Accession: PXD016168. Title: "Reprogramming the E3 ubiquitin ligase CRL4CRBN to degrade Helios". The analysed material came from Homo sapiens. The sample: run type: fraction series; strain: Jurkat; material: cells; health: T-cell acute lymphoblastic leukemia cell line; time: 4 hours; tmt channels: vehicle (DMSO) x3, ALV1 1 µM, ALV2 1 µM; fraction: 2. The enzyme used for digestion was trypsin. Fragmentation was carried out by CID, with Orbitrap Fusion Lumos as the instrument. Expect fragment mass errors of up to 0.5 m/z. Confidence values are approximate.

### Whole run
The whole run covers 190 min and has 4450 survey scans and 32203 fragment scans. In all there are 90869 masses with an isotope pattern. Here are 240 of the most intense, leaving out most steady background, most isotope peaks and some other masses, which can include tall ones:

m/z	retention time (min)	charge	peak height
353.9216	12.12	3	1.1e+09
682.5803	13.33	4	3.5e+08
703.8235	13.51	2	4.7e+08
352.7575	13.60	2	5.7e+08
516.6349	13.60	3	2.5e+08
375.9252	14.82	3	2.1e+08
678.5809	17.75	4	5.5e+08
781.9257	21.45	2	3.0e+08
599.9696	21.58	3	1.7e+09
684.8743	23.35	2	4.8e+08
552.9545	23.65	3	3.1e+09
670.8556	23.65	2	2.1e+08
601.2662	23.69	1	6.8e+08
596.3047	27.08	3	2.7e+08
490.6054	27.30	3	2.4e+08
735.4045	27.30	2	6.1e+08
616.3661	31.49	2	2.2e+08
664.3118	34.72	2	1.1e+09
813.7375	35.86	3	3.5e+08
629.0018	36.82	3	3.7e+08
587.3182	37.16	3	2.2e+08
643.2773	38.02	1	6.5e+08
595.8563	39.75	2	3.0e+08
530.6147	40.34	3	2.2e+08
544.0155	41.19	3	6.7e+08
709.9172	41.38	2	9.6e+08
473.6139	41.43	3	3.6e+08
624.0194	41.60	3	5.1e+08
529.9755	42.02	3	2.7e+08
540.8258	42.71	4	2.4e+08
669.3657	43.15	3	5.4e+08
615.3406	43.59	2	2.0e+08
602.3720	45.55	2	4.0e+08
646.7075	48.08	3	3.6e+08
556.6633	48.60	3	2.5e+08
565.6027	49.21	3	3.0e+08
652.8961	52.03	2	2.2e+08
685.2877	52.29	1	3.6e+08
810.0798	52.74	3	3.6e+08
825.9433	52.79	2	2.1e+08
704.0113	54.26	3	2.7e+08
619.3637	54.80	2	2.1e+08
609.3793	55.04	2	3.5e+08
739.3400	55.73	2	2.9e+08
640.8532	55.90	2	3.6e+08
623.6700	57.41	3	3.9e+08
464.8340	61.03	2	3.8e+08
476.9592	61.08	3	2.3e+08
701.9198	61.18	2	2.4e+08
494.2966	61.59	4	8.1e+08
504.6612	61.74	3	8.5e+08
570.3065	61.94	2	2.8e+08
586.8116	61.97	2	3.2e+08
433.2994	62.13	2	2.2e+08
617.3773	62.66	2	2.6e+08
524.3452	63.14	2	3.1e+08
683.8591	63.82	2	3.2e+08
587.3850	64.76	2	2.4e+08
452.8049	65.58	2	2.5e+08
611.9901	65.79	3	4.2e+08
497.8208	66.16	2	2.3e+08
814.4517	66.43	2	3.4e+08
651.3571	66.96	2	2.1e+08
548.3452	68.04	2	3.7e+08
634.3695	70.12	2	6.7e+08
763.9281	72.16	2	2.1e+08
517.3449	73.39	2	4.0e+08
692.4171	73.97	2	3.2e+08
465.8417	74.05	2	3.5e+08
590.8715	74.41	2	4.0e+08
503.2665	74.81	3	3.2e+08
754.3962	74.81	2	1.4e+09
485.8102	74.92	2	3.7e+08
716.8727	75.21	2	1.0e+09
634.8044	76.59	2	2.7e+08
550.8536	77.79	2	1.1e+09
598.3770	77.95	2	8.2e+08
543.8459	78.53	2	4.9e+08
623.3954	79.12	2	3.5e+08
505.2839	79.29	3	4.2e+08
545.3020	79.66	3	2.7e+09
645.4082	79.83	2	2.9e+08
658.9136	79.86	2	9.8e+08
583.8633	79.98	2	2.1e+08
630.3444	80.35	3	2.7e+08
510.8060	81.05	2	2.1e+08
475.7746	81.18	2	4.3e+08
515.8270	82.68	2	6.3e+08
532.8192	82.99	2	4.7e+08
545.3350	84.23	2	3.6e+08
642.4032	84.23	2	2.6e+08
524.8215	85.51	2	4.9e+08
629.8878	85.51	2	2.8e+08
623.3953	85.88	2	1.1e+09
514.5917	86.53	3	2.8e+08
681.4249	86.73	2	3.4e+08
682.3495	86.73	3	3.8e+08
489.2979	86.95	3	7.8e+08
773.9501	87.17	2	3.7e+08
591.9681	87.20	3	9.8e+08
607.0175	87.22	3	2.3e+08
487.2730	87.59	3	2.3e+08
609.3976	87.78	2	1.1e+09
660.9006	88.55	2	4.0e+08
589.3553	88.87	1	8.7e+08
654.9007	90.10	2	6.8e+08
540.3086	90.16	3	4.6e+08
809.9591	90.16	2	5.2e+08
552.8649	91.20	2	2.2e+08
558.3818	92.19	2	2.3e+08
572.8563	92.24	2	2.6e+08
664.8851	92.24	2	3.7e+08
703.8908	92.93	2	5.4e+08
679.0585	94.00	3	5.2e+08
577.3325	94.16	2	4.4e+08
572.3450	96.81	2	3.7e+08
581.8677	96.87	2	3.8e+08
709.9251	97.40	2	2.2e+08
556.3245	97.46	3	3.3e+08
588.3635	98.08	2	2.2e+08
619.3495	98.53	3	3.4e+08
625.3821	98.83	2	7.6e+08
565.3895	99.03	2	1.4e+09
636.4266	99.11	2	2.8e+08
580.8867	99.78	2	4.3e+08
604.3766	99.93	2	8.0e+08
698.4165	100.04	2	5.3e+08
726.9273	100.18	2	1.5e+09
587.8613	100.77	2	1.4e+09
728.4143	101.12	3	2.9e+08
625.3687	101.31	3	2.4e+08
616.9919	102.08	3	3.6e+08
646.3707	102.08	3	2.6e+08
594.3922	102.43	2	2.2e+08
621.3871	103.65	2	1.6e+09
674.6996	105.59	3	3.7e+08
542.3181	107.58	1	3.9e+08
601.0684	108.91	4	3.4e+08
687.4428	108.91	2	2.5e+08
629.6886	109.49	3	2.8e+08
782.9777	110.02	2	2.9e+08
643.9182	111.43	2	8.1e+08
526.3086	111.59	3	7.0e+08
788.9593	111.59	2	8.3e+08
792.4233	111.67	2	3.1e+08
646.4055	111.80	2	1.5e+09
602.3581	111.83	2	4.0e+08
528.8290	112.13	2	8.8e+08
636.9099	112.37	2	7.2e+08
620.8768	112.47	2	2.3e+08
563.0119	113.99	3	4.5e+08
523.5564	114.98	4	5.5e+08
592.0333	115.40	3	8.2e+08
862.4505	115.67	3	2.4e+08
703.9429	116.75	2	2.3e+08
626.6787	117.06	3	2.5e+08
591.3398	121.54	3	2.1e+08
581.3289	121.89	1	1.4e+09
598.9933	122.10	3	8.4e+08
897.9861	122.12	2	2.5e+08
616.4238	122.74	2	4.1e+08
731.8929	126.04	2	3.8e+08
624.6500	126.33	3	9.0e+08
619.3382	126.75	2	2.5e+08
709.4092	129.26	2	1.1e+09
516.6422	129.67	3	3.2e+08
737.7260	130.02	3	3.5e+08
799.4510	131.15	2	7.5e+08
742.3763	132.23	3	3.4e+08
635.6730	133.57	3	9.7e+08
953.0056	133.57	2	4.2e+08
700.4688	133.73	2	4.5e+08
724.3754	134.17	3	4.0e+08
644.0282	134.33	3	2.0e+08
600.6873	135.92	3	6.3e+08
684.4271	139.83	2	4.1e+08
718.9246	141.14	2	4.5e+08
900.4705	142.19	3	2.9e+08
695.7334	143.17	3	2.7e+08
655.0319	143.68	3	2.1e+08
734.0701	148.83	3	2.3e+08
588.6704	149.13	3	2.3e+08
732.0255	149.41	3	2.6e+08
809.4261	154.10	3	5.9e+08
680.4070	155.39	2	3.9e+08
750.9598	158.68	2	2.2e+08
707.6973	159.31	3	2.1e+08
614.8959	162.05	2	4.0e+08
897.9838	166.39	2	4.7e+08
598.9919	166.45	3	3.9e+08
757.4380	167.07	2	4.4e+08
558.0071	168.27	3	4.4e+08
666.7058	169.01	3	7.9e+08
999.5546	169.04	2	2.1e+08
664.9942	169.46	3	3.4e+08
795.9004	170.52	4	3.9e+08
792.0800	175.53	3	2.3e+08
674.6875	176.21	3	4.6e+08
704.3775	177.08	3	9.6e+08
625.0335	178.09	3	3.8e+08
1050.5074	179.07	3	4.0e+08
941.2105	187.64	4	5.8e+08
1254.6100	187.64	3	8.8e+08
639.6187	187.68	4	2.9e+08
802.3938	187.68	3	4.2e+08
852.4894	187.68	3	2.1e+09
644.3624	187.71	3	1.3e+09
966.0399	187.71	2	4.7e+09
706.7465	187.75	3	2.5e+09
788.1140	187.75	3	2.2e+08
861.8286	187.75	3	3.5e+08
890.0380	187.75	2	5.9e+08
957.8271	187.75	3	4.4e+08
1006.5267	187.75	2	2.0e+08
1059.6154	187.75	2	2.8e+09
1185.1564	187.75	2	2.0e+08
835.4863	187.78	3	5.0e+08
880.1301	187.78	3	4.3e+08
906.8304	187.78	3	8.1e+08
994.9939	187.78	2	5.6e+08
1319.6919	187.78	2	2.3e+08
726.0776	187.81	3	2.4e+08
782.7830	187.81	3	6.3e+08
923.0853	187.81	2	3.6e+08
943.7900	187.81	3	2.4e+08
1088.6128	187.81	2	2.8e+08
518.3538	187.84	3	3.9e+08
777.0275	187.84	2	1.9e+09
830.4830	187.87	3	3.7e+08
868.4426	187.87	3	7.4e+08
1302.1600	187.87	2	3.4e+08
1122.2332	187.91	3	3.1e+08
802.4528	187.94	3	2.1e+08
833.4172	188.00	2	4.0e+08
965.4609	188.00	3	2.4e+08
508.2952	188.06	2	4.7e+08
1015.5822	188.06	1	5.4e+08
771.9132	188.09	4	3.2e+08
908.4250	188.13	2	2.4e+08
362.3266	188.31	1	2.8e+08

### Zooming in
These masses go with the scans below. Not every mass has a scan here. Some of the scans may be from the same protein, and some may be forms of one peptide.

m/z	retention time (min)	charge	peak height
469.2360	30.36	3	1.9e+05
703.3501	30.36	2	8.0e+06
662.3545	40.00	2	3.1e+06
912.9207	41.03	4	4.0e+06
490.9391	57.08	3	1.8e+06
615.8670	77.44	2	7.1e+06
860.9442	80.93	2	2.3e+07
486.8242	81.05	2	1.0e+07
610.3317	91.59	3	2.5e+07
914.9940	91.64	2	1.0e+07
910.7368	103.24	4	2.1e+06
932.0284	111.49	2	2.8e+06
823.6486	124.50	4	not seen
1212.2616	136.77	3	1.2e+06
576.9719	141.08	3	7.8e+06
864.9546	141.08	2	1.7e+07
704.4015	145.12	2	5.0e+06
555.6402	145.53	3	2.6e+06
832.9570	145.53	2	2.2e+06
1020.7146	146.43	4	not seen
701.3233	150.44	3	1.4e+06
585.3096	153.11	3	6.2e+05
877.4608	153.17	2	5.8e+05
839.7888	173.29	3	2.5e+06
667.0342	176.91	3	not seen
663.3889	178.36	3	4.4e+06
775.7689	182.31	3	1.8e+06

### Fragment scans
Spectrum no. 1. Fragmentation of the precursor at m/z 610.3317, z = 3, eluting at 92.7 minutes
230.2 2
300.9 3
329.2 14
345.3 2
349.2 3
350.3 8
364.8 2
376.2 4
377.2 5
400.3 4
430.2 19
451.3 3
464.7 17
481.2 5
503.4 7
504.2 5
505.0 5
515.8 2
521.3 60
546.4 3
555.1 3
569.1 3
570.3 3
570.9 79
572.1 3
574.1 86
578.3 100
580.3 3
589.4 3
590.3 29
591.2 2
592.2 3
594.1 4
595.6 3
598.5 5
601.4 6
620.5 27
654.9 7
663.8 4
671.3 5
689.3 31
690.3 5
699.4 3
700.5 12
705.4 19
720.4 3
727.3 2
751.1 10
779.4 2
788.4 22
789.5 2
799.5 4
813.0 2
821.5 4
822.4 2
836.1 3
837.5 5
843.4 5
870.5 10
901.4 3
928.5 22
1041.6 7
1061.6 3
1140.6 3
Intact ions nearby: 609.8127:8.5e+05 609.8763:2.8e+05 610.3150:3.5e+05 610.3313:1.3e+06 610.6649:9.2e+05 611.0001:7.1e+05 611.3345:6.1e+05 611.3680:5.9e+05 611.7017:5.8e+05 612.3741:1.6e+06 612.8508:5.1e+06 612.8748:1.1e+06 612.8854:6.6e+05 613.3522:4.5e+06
Interpreted peaks: 329.2 is y3 +PGR, 430.2 is y4 +T, 590.3 is y5 +C[Carbamidomethyl], 689.3 is y6 +V, 788.4 is y7 +V, 901.4 is y8 +I, 451.3 is y8^2+, 515.8 is y9^2+ +E, 928.5 is b7, 464.7 is b7^2+, 1041.6 is b8 +I, 521.3 is b8^2+, 1140.6 is b9 +V, 570.9 is b9^2+, 620.5 is b10^2+ +V, 751.1 is b12^2+ +C[Carbamidomethyl]T, 700.5 is b11^2+ or a5, 591.2 is y5 isotope, 690.3 is y6 isotope, 789.5 is y7 isotope
Top candidate: [TMT6plex]-ALQEGAEIVVC[Carbamidomethyl]TPGR
Chance of being right: 99%
Close rivals: none in contention

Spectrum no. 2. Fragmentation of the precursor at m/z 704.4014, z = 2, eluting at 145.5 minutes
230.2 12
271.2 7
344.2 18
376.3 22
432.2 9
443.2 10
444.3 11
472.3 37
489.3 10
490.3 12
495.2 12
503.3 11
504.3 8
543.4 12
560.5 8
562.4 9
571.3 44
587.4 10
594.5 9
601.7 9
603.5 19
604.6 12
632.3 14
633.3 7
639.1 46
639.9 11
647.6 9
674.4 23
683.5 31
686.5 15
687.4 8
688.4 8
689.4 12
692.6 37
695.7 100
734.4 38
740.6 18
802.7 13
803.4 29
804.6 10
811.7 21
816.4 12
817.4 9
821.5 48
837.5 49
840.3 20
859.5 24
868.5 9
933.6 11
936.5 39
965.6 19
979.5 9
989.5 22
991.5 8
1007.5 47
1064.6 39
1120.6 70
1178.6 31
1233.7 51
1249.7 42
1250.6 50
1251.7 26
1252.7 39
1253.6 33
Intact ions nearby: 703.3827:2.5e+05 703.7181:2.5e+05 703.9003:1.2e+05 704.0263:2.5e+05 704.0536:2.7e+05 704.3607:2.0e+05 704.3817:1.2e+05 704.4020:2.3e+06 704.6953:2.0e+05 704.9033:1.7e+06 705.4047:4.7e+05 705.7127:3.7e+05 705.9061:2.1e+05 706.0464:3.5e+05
Interpreted peaks: 587.4 is y4, 674.4 is y5 +S, 837.5 is y6 +Y, 936.5 is y7 +V, 1064.6 is y8 +Q, 344.2 is b1 +[TMT6plex]-N, 472.3 is b2 +Q, 571.3 is b3 +V, 734.4 is b4 +Y, 821.5 is b5 +S, 1007.5 is b6 +W, 1120.6 is b7 +L, 1233.7 is b8 +L, 271.2 is y2-NH3, 803.4 is b5-H2O, 989.5 is b6-H2O, 444.3 is a2, 543.4 is a3, 695.7 is parent-H2O^2+, 804.6 is b5-H2O isotope
Top candidate: [TMT6plex]-NQVYSWLLR
Chance of being right: 99%
Close rivals: none in contention

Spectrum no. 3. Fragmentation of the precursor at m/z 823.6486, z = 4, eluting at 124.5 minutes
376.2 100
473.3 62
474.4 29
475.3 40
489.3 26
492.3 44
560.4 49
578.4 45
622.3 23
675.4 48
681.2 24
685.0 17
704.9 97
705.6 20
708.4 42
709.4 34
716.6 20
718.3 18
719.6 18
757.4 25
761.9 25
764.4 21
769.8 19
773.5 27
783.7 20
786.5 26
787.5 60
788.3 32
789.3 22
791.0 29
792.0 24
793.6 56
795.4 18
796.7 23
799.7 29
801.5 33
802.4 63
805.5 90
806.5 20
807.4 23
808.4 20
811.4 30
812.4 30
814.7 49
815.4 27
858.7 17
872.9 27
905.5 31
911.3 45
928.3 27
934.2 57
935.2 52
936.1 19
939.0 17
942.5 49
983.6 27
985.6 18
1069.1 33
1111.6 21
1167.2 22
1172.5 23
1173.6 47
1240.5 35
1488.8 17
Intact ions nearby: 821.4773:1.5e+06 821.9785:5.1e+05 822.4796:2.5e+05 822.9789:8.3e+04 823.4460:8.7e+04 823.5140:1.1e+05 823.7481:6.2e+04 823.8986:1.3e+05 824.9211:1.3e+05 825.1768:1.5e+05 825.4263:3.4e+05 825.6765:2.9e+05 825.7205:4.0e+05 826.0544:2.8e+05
Interpreted peaks: 376.2 is y1 +K[TMT6plex], 489.3 is y2 +L, 560.4 is y3 +A, 675.4 is y4 +D, 812.4 is y5 +H, 578.4 is y8^2+ +PVF, 704.9 is y11^2+ +PGV, 773.5 is y12^2+ +H, 905.5 is y14^2+ +TY, 985.6 is y15^2+ +C[Carbamidomethyl], 681.2 is y16^3+ +A, 719.6 is y17^3+ +D, 858.7 is y21^3+, 934.2 is y23^3+ +PE, 492.3 is b2 +[TMT6plex]-FD, 718.3 is b4 +PE, 942.5 is b14^2+, 1069.1 is b17^2+ +PGV, 1167.2 is b19^2+ +PV, 1240.5 is b20^2+ +F, 795.4 is y5-NH3, 764.4 is y12-H2O^2+
Top candidate: [TMT6plex]-FDPETN[Deamidated]SDDAC[Carbamidomethyl]TYHPGVPVFHDALK[TMT6plex]
Chance of being right: 90%
Close rivals: none in contention

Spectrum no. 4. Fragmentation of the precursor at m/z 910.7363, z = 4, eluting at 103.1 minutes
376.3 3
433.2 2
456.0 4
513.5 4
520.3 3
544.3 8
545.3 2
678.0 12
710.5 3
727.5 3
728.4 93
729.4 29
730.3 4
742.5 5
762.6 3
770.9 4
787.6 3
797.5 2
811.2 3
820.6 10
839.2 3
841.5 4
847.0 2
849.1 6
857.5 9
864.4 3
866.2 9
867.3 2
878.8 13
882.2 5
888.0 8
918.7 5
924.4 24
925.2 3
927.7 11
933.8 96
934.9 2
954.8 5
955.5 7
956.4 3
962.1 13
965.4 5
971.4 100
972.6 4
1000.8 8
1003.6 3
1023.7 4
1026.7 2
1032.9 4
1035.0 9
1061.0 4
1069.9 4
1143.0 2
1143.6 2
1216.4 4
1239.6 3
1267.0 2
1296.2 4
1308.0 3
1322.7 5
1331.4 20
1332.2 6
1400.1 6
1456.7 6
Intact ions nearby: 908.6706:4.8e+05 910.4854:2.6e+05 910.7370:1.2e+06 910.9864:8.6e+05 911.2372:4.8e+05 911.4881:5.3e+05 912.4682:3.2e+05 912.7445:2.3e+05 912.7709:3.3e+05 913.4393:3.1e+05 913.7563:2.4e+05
Interpreted peaks: 376.3 is y1 +K[TMT6plex], 544.3 is y3 +PA, 728.4 is y5 +PS, 841.5 is y6 +I, 1000.8 is y17^2+, 1239.6 is b9, 678.0 is b10^2+ +D, 770.9 is b12^2+ +EG, 820.6 is b13^2+ +V, 1023.7 is b17^2+, 1216.4 is b21^2+, 1331.4 is b23^2+ +TE, 888.0 is b23^3+, 933.8 is b24^3+ +H, 971.4 is b25^3+ +I, 710.5 is y5-H2O, 927.7 is b24-H2O^3+, 866.2 is y14^2+ or y23-H2O^3+, 545.3 is y3 isotope, 729.4 is y5 isotope
Top candidate: [TMT6plex]-RPTPNDDTLDEGVGLVHSNIATEHIPSPAK[TMT6plex] as its M+1 isotope
Chance of being right: 95%
Close rivals: [TMT6plex]-RPTPNDDTLDEGVGLVHSN[Deamidated]IATEHIPSPAK[TMT6plex] [5%]
Deamidation and a 13C precursor both add about 1 Da.

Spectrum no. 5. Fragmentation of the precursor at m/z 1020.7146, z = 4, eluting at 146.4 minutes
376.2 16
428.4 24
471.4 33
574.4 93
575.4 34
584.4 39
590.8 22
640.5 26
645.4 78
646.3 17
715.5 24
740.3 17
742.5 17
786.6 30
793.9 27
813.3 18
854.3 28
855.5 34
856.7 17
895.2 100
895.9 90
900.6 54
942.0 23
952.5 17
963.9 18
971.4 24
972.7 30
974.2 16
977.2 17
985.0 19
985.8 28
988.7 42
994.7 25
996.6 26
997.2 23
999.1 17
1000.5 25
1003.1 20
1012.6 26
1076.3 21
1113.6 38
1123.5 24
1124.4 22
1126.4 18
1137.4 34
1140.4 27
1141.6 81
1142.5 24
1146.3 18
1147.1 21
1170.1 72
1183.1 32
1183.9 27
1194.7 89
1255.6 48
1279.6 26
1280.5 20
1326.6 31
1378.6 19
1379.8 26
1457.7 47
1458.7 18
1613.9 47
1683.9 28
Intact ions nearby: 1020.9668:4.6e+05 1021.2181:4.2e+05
Interpreted peaks: 376.2 is y1 +K[TMT6plex], 574.4 is y3 +PT, 645.4 is y4 +A, 855.5 is y6 +PI, 428.4 is y6^2+, 1141.6 is y9 +DGN, 793.9 is y12^2+ +YDS[Phospho], 1613.9 is y27^2+, 740.3 is b4, 854.3 is b5 +N, 1123.5 is b8 +PTA, 590.8 is b9^2+ +G, 1279.6 is b10 +V, 640.5 is b10^2+, 1378.6 is b11 +V, 1126.4 is b18^2+, 1183.1 is b19^2+ +L, 952.5 is y7-NH3, 1003.1 is b16-H2O^2+, 996.6 is parent-H3PO4^4+, 575.4 is y3 isotope, 646.3 is y4 isotope, 1142.5 is y9 isotope, 1280.5 is b10 isotope
Top candidate: [TMT6plex]-YM[Oxidation]AENPTAGVVQEEEEDNLEYDS[Phospho]DGNPIAPTK[TMT6plex]
Chance of being right: 85%
Close rivals: none in contention

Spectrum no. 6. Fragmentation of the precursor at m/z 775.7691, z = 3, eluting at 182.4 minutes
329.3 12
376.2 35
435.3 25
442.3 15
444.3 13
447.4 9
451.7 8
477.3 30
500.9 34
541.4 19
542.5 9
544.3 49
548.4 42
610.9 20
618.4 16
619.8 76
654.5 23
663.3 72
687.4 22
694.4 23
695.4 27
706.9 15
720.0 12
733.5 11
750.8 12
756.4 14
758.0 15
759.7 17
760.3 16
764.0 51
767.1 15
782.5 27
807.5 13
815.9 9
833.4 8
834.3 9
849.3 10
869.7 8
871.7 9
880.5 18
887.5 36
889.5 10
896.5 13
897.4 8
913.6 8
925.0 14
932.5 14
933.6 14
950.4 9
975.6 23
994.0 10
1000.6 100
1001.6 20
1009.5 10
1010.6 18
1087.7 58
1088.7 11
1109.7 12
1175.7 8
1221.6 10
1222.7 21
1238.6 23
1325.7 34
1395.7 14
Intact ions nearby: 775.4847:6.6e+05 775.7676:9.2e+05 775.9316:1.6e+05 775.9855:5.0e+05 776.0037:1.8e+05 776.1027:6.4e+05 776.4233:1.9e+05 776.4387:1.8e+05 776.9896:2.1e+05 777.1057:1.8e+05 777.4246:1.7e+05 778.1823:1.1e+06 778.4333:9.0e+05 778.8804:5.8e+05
Interpreted peaks: 376.2 is y1 +K[TMT6plex], 477.3 is y2 +T, 548.4 is y3 +A, 695.4 is y4 +F, 782.5 is y5 +S, 913.6 is y6 +M, 1238.6 is y9 +PNN, 619.8 is y9^2+, 1325.7 is y10 +S, 663.3 is y10^2+, 720.0 is y11^2+ +I, 687.4 is b5, 887.5 is b7 +SL, 1000.6 is b8 +I, 500.9 is b8^2+, 1087.7 is b9 +S, 544.3 is b9^2+, 706.9 is b12^2+ +PNN, 815.9 is b14^2+ +MS, 889.5 is b15^2+ +F, 925.0 is b16^2+ +A, 975.6 is b17^2+ +T, 1009.5 is y7-H2O, 1221.6 is y9-NH3, 610.9 is y9-H2O^2+, 654.5 is y10-H2O^2+, 756.4 is b6-H2O, 880.5 is b15-H2O^2+, 1001.6 is b8 isotope, 1088.7 is b9 isotope
Top candidate: [TMT6plex]-STVGLSLISPNNMSFATK[TMT6plex]
Chance of being right: 99%
Close rivals: none in contention

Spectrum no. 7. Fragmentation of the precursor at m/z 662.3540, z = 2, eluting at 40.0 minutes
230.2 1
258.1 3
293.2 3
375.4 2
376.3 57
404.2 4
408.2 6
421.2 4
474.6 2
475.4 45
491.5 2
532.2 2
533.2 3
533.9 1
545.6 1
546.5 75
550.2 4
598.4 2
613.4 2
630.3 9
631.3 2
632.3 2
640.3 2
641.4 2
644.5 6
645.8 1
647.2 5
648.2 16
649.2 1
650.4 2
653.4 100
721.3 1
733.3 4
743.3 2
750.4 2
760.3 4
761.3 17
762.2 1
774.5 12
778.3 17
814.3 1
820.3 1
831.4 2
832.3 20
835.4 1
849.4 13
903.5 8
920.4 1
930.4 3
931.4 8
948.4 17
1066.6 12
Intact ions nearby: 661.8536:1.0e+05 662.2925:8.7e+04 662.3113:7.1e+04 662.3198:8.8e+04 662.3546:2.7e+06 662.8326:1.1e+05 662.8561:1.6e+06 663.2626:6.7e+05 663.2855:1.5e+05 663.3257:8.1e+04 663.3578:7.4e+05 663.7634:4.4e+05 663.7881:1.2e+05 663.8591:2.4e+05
Interpreted peaks: 376.3 is y1 +K[TMT6plex], 475.4 is y2 +V, 546.5 is y3 +A, 774.5 is y5 +DI, 903.5 is y6 +E, 1066.6 is y7 +Y, 598.4 is y8^2+ +E, 258.1 is b2 +QE, 421.2 is b3 +Y, 550.2 is b4 +E, 778.3 is b6 +DI, 849.4 is b7 +A, 948.4 is b8 +V, 404.2 is b3-NH3, 533.2 is b4-NH3, 647.2 is b5-H2O, 648.2 is b5-NH3, 760.3 is b6-H2O, 761.3 is b6-NH3, 831.4 is b7-H2O, 832.3 is b7-NH3, 930.4 is b8-H2O, 931.4 is b8-NH3, 750.4 is a6, 653.4 is parent-H2O^2+, 649.2 is b5-NH3 isotope, 762.2 is b6-NH3 isotope
Top candidate: QEYEDIAVK[TMT6plex]
Chance of being right: 99%
Close rivals: none in contention

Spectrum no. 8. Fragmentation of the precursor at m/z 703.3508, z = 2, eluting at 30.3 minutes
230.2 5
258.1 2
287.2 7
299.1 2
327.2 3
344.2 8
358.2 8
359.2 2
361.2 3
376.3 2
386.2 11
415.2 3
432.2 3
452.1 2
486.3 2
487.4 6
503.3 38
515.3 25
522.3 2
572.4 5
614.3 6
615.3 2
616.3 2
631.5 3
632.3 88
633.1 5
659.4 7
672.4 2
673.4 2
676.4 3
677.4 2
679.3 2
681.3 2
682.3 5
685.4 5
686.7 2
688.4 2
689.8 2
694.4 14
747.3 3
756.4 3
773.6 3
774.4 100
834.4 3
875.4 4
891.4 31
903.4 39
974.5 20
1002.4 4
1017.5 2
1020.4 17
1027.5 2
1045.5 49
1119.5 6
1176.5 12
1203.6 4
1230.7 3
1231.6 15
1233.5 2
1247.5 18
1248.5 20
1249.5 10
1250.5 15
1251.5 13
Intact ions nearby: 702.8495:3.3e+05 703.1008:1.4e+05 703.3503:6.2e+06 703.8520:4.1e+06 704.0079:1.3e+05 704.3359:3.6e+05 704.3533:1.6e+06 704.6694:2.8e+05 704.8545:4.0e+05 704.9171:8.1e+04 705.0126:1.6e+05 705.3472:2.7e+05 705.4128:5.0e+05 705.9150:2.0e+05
Interpreted peaks: 361.2 is y2 +WR, 432.2 is y3 +A, 503.3 is y4 +A, 632.3 is y5 +E, 747.3 is y6 +D, 834.4 is y7 +S, 891.4 is y8 +G, 1020.4 is y9 +E, 1119.5 is y10 +V, 287.2 is b1 +[TMT6plex]-G, 386.2 is b2 +V, 515.3 is b3 +E, 572.4 is b4 +G, 659.4 is b5 +S, 774.4 is b6 +D, 903.4 is b7 +E, 974.5 is b8 +A, 1045.5 is b9 +A, 1231.6 is b10 +W, 344.2 is y2-NH3, 415.2 is y3-NH3, 486.3 is y4-NH3, 614.3 is y5-H2O, 1002.4 is y9-H2O, 756.4 is b6-H2O, 1027.5 is b9-H2O, 358.2 is a2, 487.4 is a3, 875.4 is a7, 1017.5 is a9, 1203.6 is a10, 694.4 is parent-H2O^2+
Top candidate: [TMT6plex]-GVEGSDEAAWR
Chance of being right: 99%
Close rivals: none in contention

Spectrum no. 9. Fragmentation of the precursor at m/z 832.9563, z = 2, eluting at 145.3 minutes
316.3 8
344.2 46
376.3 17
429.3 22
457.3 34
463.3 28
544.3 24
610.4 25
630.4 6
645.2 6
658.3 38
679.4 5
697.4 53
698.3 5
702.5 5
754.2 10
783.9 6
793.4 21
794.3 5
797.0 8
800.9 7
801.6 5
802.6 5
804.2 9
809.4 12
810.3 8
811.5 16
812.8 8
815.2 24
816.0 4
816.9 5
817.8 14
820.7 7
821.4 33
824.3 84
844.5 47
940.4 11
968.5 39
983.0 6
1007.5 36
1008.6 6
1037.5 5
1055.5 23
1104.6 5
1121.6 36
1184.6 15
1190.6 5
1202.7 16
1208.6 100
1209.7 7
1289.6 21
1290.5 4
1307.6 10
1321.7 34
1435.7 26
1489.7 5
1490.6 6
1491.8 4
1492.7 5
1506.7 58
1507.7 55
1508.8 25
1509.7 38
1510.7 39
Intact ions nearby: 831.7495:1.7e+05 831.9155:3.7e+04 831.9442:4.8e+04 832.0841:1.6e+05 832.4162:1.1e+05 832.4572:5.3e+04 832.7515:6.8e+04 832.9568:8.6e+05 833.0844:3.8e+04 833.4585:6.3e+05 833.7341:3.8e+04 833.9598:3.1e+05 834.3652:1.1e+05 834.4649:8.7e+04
Interpreted peaks: 376.3 is y1 +K[TMT6plex], 463.3 is y2 +S, 610.4 is y3 +F, 697.4 is y4 +S, 844.5 is y5 +F, 1007.5 is y6 +Y, 1121.6 is y7 +N, 1208.6 is y8 +S, 1321.7 is y9 +I, 344.2 is b1 +[TMT6plex]-N, 457.3 is b2 +I, 544.3 is b3 +S, 658.3 is b4 +N, 821.4 is b5 +Y, 968.5 is b6 +F, 1055.5 is b7 +S, 1202.7 is b8 +F, 1289.6 is b9 +S, 679.4 is y4-H2O, 1104.6 is y7-NH3, 1190.6 is y8-H2O, 1037.5 is b7-H2O, 1184.6 is b8-H2O, 316.3 is a1, 429.3 is a2, 630.4 is a4, 793.4 is a5, 824.3 is parent-H2O^2+, 698.3 is y4 isotope, 1008.6 is y6 isotope, 1209.7 is y8 isotope, 1290.5 is b9 isotope
Top candidate: [TMT6plex]-NISNYFSFSK[TMT6plex]
Chance of being right: 99%
Close rivals: none in contention

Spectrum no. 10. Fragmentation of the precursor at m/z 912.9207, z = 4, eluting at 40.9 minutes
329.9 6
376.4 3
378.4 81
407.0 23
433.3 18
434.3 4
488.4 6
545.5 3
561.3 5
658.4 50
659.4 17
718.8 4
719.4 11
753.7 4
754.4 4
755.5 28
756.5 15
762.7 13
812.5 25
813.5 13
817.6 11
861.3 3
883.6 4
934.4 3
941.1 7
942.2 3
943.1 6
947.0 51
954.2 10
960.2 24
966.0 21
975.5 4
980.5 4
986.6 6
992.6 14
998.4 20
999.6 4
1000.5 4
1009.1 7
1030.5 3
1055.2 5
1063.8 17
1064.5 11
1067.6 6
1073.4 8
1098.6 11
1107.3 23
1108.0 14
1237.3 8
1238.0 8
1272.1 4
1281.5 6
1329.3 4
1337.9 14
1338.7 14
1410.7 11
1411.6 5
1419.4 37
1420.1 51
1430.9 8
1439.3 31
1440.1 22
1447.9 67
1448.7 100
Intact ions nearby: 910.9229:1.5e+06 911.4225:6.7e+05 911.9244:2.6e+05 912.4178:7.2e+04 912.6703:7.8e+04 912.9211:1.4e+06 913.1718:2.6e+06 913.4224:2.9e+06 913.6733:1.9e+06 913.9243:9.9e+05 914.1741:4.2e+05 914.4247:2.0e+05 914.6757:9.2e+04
Interpreted peaks: none
Top candidate: no peptide assigned

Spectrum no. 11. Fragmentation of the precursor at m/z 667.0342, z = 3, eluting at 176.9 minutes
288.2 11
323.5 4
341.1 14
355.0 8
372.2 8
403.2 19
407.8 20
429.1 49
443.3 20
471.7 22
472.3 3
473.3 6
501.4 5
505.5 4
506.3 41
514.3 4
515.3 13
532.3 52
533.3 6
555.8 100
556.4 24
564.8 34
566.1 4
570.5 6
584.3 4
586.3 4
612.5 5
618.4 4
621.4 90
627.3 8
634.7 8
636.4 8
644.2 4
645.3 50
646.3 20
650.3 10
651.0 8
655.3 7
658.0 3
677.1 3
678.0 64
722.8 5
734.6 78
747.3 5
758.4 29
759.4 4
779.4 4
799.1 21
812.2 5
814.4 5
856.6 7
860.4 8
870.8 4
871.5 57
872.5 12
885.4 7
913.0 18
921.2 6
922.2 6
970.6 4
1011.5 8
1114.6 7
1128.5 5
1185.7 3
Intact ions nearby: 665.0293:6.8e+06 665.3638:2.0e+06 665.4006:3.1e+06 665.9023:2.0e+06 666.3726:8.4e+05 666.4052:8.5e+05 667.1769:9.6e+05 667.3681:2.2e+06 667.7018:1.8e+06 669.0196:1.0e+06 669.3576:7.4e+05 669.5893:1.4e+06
Interpreted peaks: 288.2 is y2 +LR, 403.2 is y3 +N[Deamidated], 645.3 is y5 +LE, 758.4 is y6 +L, 871.5 is y7 +I, 970.6 is y8 +V, 1114.6 is y10 +GS, 1185.7 is y11 +A, 372.2 is b5^2+, 814.4 is b6 +A, 407.8 is b6^2+, 885.4 is b7 +A, 471.7 is b8^2+ +G, 1128.5 is b10 +SV, 564.8 is b10^2+, 621.4 is b11^2+ +I, 678.0 is b12^2+ +L, 799.1 is b14^2+ +LE, 856.6 is b15^2+ +N[Deamidated], 913.0 is b16^2+ +L, 627.3 is y5-H2O, 1011.5 is b9-H2O, 506.3 is b9-H2O^2+, 555.8 is b10-H2O^2+, 443.3 is b2-H2O or b7^2+, 515.3 is b9^2+ or y4-NH3, 532.3 is y4 or b3, 734.6 is y14^2+ or b13^2+, 759.4 is y6 isotope, 872.5 is y7 isotope
Top candidate: [TMT6plex]-AC[Carbamidomethyl]ANPAAGSVILLEN[Deamidated]LR
Chance of being right: 98%
Close rivals: none in contention

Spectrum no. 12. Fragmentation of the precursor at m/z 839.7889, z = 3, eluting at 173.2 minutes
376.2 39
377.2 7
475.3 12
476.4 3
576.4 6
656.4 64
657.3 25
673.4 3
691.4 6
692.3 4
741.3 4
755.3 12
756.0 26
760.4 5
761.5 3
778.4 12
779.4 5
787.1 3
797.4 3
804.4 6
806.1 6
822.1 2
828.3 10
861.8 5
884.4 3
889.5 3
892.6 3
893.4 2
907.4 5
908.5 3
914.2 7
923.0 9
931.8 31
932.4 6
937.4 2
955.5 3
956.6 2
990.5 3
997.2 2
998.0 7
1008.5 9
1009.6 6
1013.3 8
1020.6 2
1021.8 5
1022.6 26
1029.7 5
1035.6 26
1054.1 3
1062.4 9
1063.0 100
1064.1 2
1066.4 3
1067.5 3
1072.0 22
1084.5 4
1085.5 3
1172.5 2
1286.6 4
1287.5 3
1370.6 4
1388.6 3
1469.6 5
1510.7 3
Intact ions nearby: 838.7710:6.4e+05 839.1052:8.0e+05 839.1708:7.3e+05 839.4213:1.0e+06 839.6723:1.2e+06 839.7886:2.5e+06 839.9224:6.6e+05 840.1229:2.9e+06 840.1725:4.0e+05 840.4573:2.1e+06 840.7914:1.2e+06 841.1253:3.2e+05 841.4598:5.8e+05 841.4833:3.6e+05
Interpreted peaks: 376.2 is y1 +K[TMT6plex], 475.3 is y2 +V, 576.4 is y3 +T, 691.4 is y4 +D, 778.4 is y5 +S, 1008.5 is y7 +TE, 931.8 is y15^2+, 1029.7 is y17^2+ +PV, 656.4 is b4, 1020.6 is b8, 755.3 is b12^2+, 1072.0 is b18^2+, 673.4 is y4-H2O, 760.4 is y5-H2O, 990.5 is y7-H2O, 1013.3 is b17-H2O^2+, 1062.4 is b18-H2O^2+, 377.2 is y1 isotope, 476.4 is y2 isotope, 657.3 is b4 isotope, 779.4 is y5 isotope, 1009.6 is y7 isotope
Top candidate: [TMT6plex]-ETPVPPGLDFNLTESDTVK[TMT6plex]
Chance of being right: 99%
Close rivals: none in contention

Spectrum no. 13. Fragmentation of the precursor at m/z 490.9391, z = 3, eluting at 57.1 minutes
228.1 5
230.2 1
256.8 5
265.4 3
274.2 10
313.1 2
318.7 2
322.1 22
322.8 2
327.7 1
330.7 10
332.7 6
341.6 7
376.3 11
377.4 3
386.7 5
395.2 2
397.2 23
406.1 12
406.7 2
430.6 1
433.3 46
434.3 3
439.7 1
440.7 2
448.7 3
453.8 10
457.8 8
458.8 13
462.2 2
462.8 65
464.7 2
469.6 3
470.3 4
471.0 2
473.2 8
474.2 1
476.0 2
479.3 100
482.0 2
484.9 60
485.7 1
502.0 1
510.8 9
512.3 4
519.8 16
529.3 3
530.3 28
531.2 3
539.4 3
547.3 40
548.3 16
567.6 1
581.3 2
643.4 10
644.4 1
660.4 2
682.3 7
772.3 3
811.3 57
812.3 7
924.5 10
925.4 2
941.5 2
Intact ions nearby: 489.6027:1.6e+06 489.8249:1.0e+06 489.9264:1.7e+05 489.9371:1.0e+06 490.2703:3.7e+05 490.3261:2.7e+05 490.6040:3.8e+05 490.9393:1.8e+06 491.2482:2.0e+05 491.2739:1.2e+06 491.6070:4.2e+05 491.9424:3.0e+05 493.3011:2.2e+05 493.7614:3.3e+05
Interpreted peaks: 376.3 is y1 +K[TMT6plex], 433.3 is y2 +G, 547.3 is y3 +N, 274.2 is y3^2+, 660.4 is y4 +L, 330.7 is y4^2+, 581.3 is b3 +[TMT6plex]-FM[Oxidation]G, 682.3 is b4 +T, 341.6 is b4^2+, 811.3 is b5 +E, 406.1 is b5^2+, 924.5 is b6 +L, 462.8 is b6^2+, 519.8 is b7^2+ +N, 530.3 is y3-NH3, 643.4 is y4-NH3, 332.7 is b4-H2O^2+, 397.2 is b5-H2O^2+, 453.8 is b6-H2O^2+, 510.8 is b7-H2O^2+, 484.9 is parent-H2O^3+, 377.4 is y1 isotope, 434.3 is y2 isotope, 531.2 is y3-NH3 isotope, 644.4 is y4-NH3 isotope, 812.3 is b5 isotope, 925.4 is b6 isotope
Top candidate: [TMT6plex]-FM[Oxidation]GTELNGK[TMT6plex]
Chance of being right: 99%
Close rivals: none in contention

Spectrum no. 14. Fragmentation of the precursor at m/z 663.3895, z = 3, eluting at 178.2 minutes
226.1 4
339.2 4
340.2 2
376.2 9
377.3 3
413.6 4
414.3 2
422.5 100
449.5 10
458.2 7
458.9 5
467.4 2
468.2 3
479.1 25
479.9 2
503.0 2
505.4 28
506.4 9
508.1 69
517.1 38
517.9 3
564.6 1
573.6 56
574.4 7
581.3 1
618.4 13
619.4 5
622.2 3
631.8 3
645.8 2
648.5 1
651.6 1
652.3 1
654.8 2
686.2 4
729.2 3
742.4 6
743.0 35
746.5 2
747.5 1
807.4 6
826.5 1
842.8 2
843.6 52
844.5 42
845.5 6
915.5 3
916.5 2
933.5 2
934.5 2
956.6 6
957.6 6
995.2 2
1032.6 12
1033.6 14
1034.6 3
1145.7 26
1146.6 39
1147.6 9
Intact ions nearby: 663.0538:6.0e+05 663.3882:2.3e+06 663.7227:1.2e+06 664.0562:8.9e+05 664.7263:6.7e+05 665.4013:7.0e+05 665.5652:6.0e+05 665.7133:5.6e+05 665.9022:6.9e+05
Interpreted peaks: 376.2 is y1 +K[TMT6plex], 505.4 is y2 +E, 618.4 is y3 +I, 746.5 is y4 +Q, 843.6 is y5 +P, 422.5 is y5^2+, 956.6 is y6 +L, 479.1 is y6^2+, 933.5 is b6, 467.4 is b6^2+, 1032.6 is b7 +V, 517.1 is b7^2+, 1145.7 is b8 +L, 573.6 is b8^2+, 742.4 is b11^2+ +PQI, 915.5 is b6-H2O, 508.1 is b7-H2O^2+, 377.3 is y1 isotope, 506.4 is y2 isotope, 619.4 is y3 isotope
Top candidate: [TMT6plex]-LDLC[Carbamidomethyl]TTVLPQIEK[TMT6plex]
Chance of being right: 99%
Close rivals: none in contention

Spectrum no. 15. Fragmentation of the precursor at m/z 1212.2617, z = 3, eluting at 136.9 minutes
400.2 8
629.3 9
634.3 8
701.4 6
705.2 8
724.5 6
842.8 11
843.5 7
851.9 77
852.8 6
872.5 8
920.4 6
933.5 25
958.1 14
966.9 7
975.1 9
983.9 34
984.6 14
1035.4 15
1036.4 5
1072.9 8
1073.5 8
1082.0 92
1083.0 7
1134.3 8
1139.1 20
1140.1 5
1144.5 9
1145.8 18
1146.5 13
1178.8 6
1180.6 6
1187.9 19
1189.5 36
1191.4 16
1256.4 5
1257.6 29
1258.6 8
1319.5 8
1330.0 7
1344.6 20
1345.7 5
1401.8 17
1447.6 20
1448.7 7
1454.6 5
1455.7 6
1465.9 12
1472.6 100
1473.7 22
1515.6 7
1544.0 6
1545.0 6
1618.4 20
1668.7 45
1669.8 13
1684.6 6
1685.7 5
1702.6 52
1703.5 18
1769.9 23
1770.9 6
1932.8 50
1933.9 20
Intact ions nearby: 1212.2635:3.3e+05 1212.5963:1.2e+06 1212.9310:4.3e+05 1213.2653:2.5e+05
Interpreted peaks: 634.3 is y6, 705.2 is y7 +A, 920.4 is y9 +NT, 1035.4 is y10 +N[Deamidated], 1134.3 is y11 +V, 1191.4 is y12 +G, 1319.5 is y13 +Q, 1447.6 is y15 +GA, 724.5 is y15^2+, 1702.6 is y18 +PSA, 851.9 is y18^2+, 933.5 is y19^2+ +Y, 983.9 is y20^2+ +T, 1082.0 is y22^2+ +PV, 1145.8 is y24^2+ +GA, 1189.5 is y25^2+ +S, 1618.4 is y34^2+, 400.2 is b2 +[TMT6plex]-GI, 1144.5 is b10, 1257.6 is b11 +I, 629.3 is b11^2+, 1344.6 is b12 +S, 1472.6 is b14 +GA, 1668.7 is b16 +PV, 1769.9 is b17 +T, 1932.8 is b18 +Y, 966.9 is b18^2+, 1465.9 is b29^2+, 1684.6 is y18-H2O, 842.8 is y18-H2O^2+, 1072.9 is y22-H2O^2+, 1180.6 is y25-H2O^2+, 1454.6 is b14-H2O, 1455.7 is b14-NH3, 958.1 is b18-H2O^2+, 1036.4 is y10 isotope, 1258.6 is b11 isotope, 1345.7 is b12 isotope, 1448.7 is y15 isotope, 1473.7 is b14 isotope, 1669.8 is b16 isotope, 1703.5 is y18 isotope, 1770.9 is b17 isotope, 1933.9 is b18 isotope
Top candidate: [TMT6plex]-GIPGFGNTGNISGAPVTYPSAGAQGVN[Deamidated]NTASGNNSR
Chance of being right: 85%
Close rivals: [TMT6plex]-GIPGFGNTGNISGAPVTYPSAGAQGVNN[Deamidated]TASGNNSR [10%]
Too few site-determining ions to place the modification firmly.

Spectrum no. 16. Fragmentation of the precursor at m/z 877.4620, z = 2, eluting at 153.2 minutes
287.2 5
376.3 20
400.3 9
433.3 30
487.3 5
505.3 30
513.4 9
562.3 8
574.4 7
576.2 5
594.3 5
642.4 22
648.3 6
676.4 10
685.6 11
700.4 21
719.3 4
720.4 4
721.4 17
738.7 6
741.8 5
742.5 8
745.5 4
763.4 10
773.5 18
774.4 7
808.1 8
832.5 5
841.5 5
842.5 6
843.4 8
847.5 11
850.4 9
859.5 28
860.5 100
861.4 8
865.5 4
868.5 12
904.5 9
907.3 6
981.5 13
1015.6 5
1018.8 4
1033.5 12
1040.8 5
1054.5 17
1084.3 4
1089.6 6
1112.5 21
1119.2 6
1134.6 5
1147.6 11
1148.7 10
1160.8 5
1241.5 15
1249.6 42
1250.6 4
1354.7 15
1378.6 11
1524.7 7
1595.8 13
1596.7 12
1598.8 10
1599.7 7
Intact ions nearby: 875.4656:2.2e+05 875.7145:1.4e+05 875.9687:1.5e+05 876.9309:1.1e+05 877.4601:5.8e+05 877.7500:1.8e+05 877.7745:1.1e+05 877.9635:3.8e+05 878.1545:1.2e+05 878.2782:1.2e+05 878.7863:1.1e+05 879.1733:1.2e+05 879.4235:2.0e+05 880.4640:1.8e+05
Interpreted peaks: 376.3 is y1 +K[TMT6plex], 505.3 is y2 +E, 721.4 is y4 +TD, 850.4 is y5 +E, 981.5 is y6 +M, 1112.5 is y7 +M, 1241.5 is y8 +E, 1354.7 is y9 +L, 287.2 is b1 +[TMT6plex]-G, 400.3 is b2 +L, 513.4 is b3 +L, 642.4 is b4 +E, 773.5 is b5 +M, 904.5 is b6 +M, 1033.5 is b7 +E, 1134.6 is b8 +T, 1249.6 is b9 +D, 1378.6 is b10 +E, 487.3 is y2-H2O, 832.5 is y5-H2O, 1015.6 is b7-H2O, 745.5 is a5, 868.5 is parent-H2O^2+, 774.4 is b5 isotope, 1250.6 is b9 isotope
Top candidate: [TMT6plex]-GLLEMMETDEK[TMT6plex]
Chance of being right: 99%
Close rivals: none in contention

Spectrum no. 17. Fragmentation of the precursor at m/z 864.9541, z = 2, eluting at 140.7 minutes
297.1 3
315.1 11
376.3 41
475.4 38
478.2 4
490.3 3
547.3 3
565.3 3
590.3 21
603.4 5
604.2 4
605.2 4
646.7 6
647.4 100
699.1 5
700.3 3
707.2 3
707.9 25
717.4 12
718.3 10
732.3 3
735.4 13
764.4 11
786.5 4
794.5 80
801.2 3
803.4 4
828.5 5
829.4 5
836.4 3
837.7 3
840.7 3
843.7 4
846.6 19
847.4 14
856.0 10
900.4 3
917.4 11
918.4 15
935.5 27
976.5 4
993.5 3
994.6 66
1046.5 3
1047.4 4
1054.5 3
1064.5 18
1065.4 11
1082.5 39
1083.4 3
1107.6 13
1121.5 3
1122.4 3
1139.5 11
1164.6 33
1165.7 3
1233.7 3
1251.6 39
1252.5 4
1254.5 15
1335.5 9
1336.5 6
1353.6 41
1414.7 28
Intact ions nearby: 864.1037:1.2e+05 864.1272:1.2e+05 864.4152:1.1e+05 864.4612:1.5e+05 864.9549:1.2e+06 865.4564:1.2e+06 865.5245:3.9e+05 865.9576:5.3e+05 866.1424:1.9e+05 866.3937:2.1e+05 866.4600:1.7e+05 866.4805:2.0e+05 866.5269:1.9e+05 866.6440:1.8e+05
Interpreted peaks: 376.3 is y1 +K[TMT6plex], 475.4 is y2 +V, 590.3 is y3 +D, 647.4 is y4 +G, 794.5 is y5 +F, 994.6 is y7 +EA, 1107.6 is y8 +L, 1164.6 is y9 +G, 1251.6 is y10 +S, 1414.7 is y11 +Y, 707.9 is y11^2+, 764.4 is y12^2+ +I, 315.1 is b3 +NSI, 478.2 is b4 +Y, 565.3 is b5 +S, 735.4 is b7 +GL, 935.5 is b9 +EA, 1082.5 is b10 +F, 1139.5 is b11 +G, 1254.5 is b12 +D, 1353.6 is b13 +V, 976.5 is y7-H2O, 1233.7 is y10-H2O, 297.1 is b3-H2O, 547.3 is b5-H2O, 605.2 is b6-NH3, 717.4 is b7-H2O, 917.4 is b9-H2O, 918.4 is b9-NH3, 1064.5 is b10-H2O, 1121.5 is b11-H2O, 1335.5 is b13-H2O, 836.4 is a8, 1054.5 is a10, 856.0 is parent-H2O^2+, 1083.4 is b10 isotope, 1165.7 is y9 isotope, 1252.5 is y10 isotope
Top candidate: NSIYSGLEAFGDVK[TMT6plex]
Chance of being right: 99%
Close rivals: none in contention

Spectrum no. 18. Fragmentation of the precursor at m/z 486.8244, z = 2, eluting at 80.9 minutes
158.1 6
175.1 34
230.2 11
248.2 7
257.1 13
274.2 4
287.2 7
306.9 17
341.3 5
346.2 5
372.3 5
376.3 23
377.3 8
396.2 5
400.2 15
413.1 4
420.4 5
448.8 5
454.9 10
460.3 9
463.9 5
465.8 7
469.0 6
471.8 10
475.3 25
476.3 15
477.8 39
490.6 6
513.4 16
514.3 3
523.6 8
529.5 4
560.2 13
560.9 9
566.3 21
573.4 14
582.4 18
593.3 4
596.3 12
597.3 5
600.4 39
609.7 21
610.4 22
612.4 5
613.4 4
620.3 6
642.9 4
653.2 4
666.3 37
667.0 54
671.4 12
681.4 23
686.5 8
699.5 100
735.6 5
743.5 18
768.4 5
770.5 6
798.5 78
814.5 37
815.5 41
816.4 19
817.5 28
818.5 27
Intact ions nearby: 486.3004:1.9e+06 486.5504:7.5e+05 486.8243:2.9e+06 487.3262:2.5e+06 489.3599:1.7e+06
Interpreted peaks: 175.1 is y1 +R, 274.2 is y2 +V, 460.3 is y4 +SV, 573.4 is y5 +L, 686.5 is y6 +L, 287.2 is b1 +[TMT6plex]-G, 400.2 is b2 +L, 513.4 is b3 +L, 600.4 is b4 +S, 699.5 is b5 +V, 798.5 is b6 +V, 158.1 is y1-NH3, 582.4 is b4-H2O, 681.4 is b5-H2O, 372.3 is a2, 671.4 is a5, 770.5 is a6, 477.8 is parent-H2O^2+, 514.3 is b3 isotope
Top candidate: [TMT6plex]-GLLSVVR
Chance of being right: 99%
Close rivals: none in contention

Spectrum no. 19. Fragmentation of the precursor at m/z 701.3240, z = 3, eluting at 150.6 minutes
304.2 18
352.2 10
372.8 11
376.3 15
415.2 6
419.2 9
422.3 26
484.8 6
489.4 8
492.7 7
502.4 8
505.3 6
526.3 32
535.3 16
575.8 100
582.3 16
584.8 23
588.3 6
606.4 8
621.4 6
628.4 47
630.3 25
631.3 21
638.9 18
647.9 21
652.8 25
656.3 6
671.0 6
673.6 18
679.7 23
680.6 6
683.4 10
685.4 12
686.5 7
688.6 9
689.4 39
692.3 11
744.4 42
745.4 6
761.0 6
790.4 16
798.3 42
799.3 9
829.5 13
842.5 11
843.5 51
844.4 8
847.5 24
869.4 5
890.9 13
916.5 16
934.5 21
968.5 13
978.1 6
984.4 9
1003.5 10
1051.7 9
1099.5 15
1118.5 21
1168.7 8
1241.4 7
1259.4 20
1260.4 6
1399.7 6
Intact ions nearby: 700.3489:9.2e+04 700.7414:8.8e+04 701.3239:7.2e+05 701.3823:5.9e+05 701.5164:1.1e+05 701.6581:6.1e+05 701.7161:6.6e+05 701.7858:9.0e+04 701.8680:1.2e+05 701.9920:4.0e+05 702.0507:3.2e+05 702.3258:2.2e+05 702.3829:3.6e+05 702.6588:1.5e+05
Interpreted peaks: 304.2 is y2 +ER, 419.2 is y3 +D, 582.3 is y4 +Y, 798.3 is y6 +TD, 984.4 is y7 +W, 492.7 is y7^2+, 1099.5 is y8 +D, 1259.4 is y9 +C[Carbamidomethyl], 630.3 is y9^2+, 679.7 is y10^2+ +V, 744.4 is b4, 843.5 is b5 +V, 422.3 is b5^2+, 1003.5 is b6 +C[Carbamidomethyl], 502.4 is b6^2+, 1118.5 is b7 +D, 652.8 is b8^2+ +W, 761.0 is b10^2+ +TD, 842.5 is b11^2+ +Y, 1241.4 is y9-H2O, 621.4 is y9-H2O^2+, 890.9 is b12-H2O^2+, 745.4 is b4 isotope, 799.3 is y6 isotope, 844.4 is b5 isotope, 1260.4 is y9 isotope
Top candidate: [TMT6plex]-C[Carbamidomethyl]LQIVC[Carbamidomethyl]DWTDYDER
Chance of being right: 99%
Close rivals: none in contention

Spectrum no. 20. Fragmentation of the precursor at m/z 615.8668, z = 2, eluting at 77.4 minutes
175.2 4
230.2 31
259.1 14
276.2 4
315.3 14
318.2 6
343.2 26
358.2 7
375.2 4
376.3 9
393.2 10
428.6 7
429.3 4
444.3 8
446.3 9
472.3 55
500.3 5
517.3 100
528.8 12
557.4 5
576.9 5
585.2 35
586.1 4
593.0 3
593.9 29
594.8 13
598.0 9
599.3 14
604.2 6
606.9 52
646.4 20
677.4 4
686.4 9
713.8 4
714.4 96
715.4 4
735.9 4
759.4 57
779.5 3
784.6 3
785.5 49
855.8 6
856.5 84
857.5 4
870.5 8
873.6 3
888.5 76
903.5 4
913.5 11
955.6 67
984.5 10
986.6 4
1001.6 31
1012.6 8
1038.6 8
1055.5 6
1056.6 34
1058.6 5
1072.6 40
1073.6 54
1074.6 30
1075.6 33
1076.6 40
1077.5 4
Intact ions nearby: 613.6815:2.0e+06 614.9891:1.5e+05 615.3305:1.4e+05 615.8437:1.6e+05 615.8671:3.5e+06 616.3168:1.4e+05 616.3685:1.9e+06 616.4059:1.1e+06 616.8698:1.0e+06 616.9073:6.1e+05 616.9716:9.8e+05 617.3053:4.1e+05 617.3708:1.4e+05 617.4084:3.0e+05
Interpreted peaks: 175.2 is y1 +R, 276.2 is y2 +T, 375.2 is y3 +V, 446.3 is y4 +A, 517.3 is y5 +A, 646.4 is y6 +E, 759.4 is y7 +L, 888.5 is y8 +E, 343.2 is b1 +[TMT6plex]-L, 472.3 is b2 +E, 585.2 is b3 +L, 714.4 is b4 +E, 785.5 is b5 +A, 856.5 is b6 +A, 955.6 is b7 +V, 1056.6 is b8 +T, 358.2 is y3-NH3, 429.3 is y4-NH3, 500.3 is y5-NH3, 870.5 is y8-H2O, 1038.6 is b8-H2O, 315.3 is a1, 444.3 is a2, 557.4 is a3, 686.4 is a4, 259.1 is y2-NH3 or y5^2+, 606.9 is parent-H2O^2+, 586.1 is b3 isotope, 715.4 is b4 isotope, 857.5 is b6 isotope
Top candidate: [TMT6plex]-LELEAAVTR
Chance of being right: 99%
Close rivals: none in contention

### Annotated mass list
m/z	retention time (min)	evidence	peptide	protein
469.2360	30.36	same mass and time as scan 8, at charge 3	[TMT6plex]-GVEGSDEAAWR	NBEAL2
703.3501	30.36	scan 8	[TMT6plex]-GVEGSDEAAWR	NBEAL2
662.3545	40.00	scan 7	QEYEDIAVK[TMT6plex]	OGT
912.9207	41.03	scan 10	unlabelled	-
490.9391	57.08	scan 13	[TMT6plex]-FM[Oxidation]GTELNGK[TMT6plex]	PHGDH
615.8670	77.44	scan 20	[TMT6plex]-LELEAAVTR	HAUS5
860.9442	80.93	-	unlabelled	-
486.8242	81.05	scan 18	[TMT6plex]-GLLSVVR	NBEAL2
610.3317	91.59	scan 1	[TMT6plex]-ALQEGAEIVVC[Carbamidomethyl]TPGR	DDX42
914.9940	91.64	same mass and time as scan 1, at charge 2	[TMT6plex]-ALQEGAEIVVC[Carbamidomethyl]TPGR	DDX42
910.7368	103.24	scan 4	[TMT6plex]-RPTPNDDTLDEGVGLVHSNIATEHIPSPAK[TMT6plex] as its M+1 isotope	HMGCS1
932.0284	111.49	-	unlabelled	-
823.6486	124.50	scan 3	[TMT6plex]-FDPETN[Deamidated]SDDAC[Carbamidomethyl]TYHPGVPVFHDALK[TMT6plex]	CHORDC1
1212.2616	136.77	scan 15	[TMT6plex]-GIPGFGNTGNISGAPVTYPSAGAQGVN[Deamidated]NTASGNNSR (site uncertain)	DDX42
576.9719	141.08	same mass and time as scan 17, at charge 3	NSIYSGLEAFGDVK[TMT6plex]	HMGCS1
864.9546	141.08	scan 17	NSIYSGLEAFGDVK[TMT6plex]	HMGCS1
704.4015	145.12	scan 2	[TMT6plex]-NQVYSWLLR	NBEAL2
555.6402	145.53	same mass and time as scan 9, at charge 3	[TMT6plex]-NISNYFSFSK[TMT6plex]	NBEAL2
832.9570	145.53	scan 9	[TMT6plex]-NISNYFSFSK[TMT6plex]	NBEAL2
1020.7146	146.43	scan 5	[TMT6plex]-YM[Oxidation]AENPTAGVVQEEEEDNLEYDS[Phospho]DGNPIAPTK[TMT6plex]	DDX42
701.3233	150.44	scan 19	[TMT6plex]-C[Carbamidomethyl]LQIVC[Carbamidomethyl]DWTDYDER	OGT
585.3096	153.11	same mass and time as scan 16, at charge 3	[TMT6plex]-GLLEMMETDEK[TMT6plex]	PPFIBP1
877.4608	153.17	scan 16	[TMT6plex]-GLLEMMETDEK[TMT6plex]	PPFIBP1
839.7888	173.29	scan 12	[TMT6plex]-ETPVPPGLDFNLTESDTVK[TMT6plex]	CASKIN2
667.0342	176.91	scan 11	[TMT6plex]-AC[Carbamidomethyl]ANPAAGSVILLEN[Deamidated]LR	PGK1
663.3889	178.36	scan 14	[TMT6plex]-LDLC[Carbamidomethyl]TTVLPQIEK[TMT6plex]	KATNB1
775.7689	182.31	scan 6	[TMT6plex]-STVGLSLISPNNMSFATK[TMT6plex]	STIL

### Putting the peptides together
- Scans 1, 5 and 15: 3 peptides of ATP-dependent RNA helicase DDX42 (DDX42, Q86XP3). These scans cover residues 163-194, 372-386 and 762-797 of its 938 residues.
- Scans 2, 8, 9 and 18: 4 peptides of Neurobeachin-like protein 2 (NBEAL2, Q6ZNJ1). These scans cover residues 228-234, 1457-1467, 2033-2041 and 2428-2437 of its 2754 residues.
- Scans 4 and 17: 2 peptides of Hydroxymethylglutaryl-CoA synthase, cytoplasmic (HMGCS1, Q01581). These scans cover residues 292-305 and 469-498 of its 520 residues.
- Scans 7 and 19: 2 peptides of UDP-N-acetylglucosamine--peptide N-acetylglucosaminyltransferase 110 kDa subunit (OGT, O15294). These scans cover residues 472-485 and 974-982 of its 1046 residues.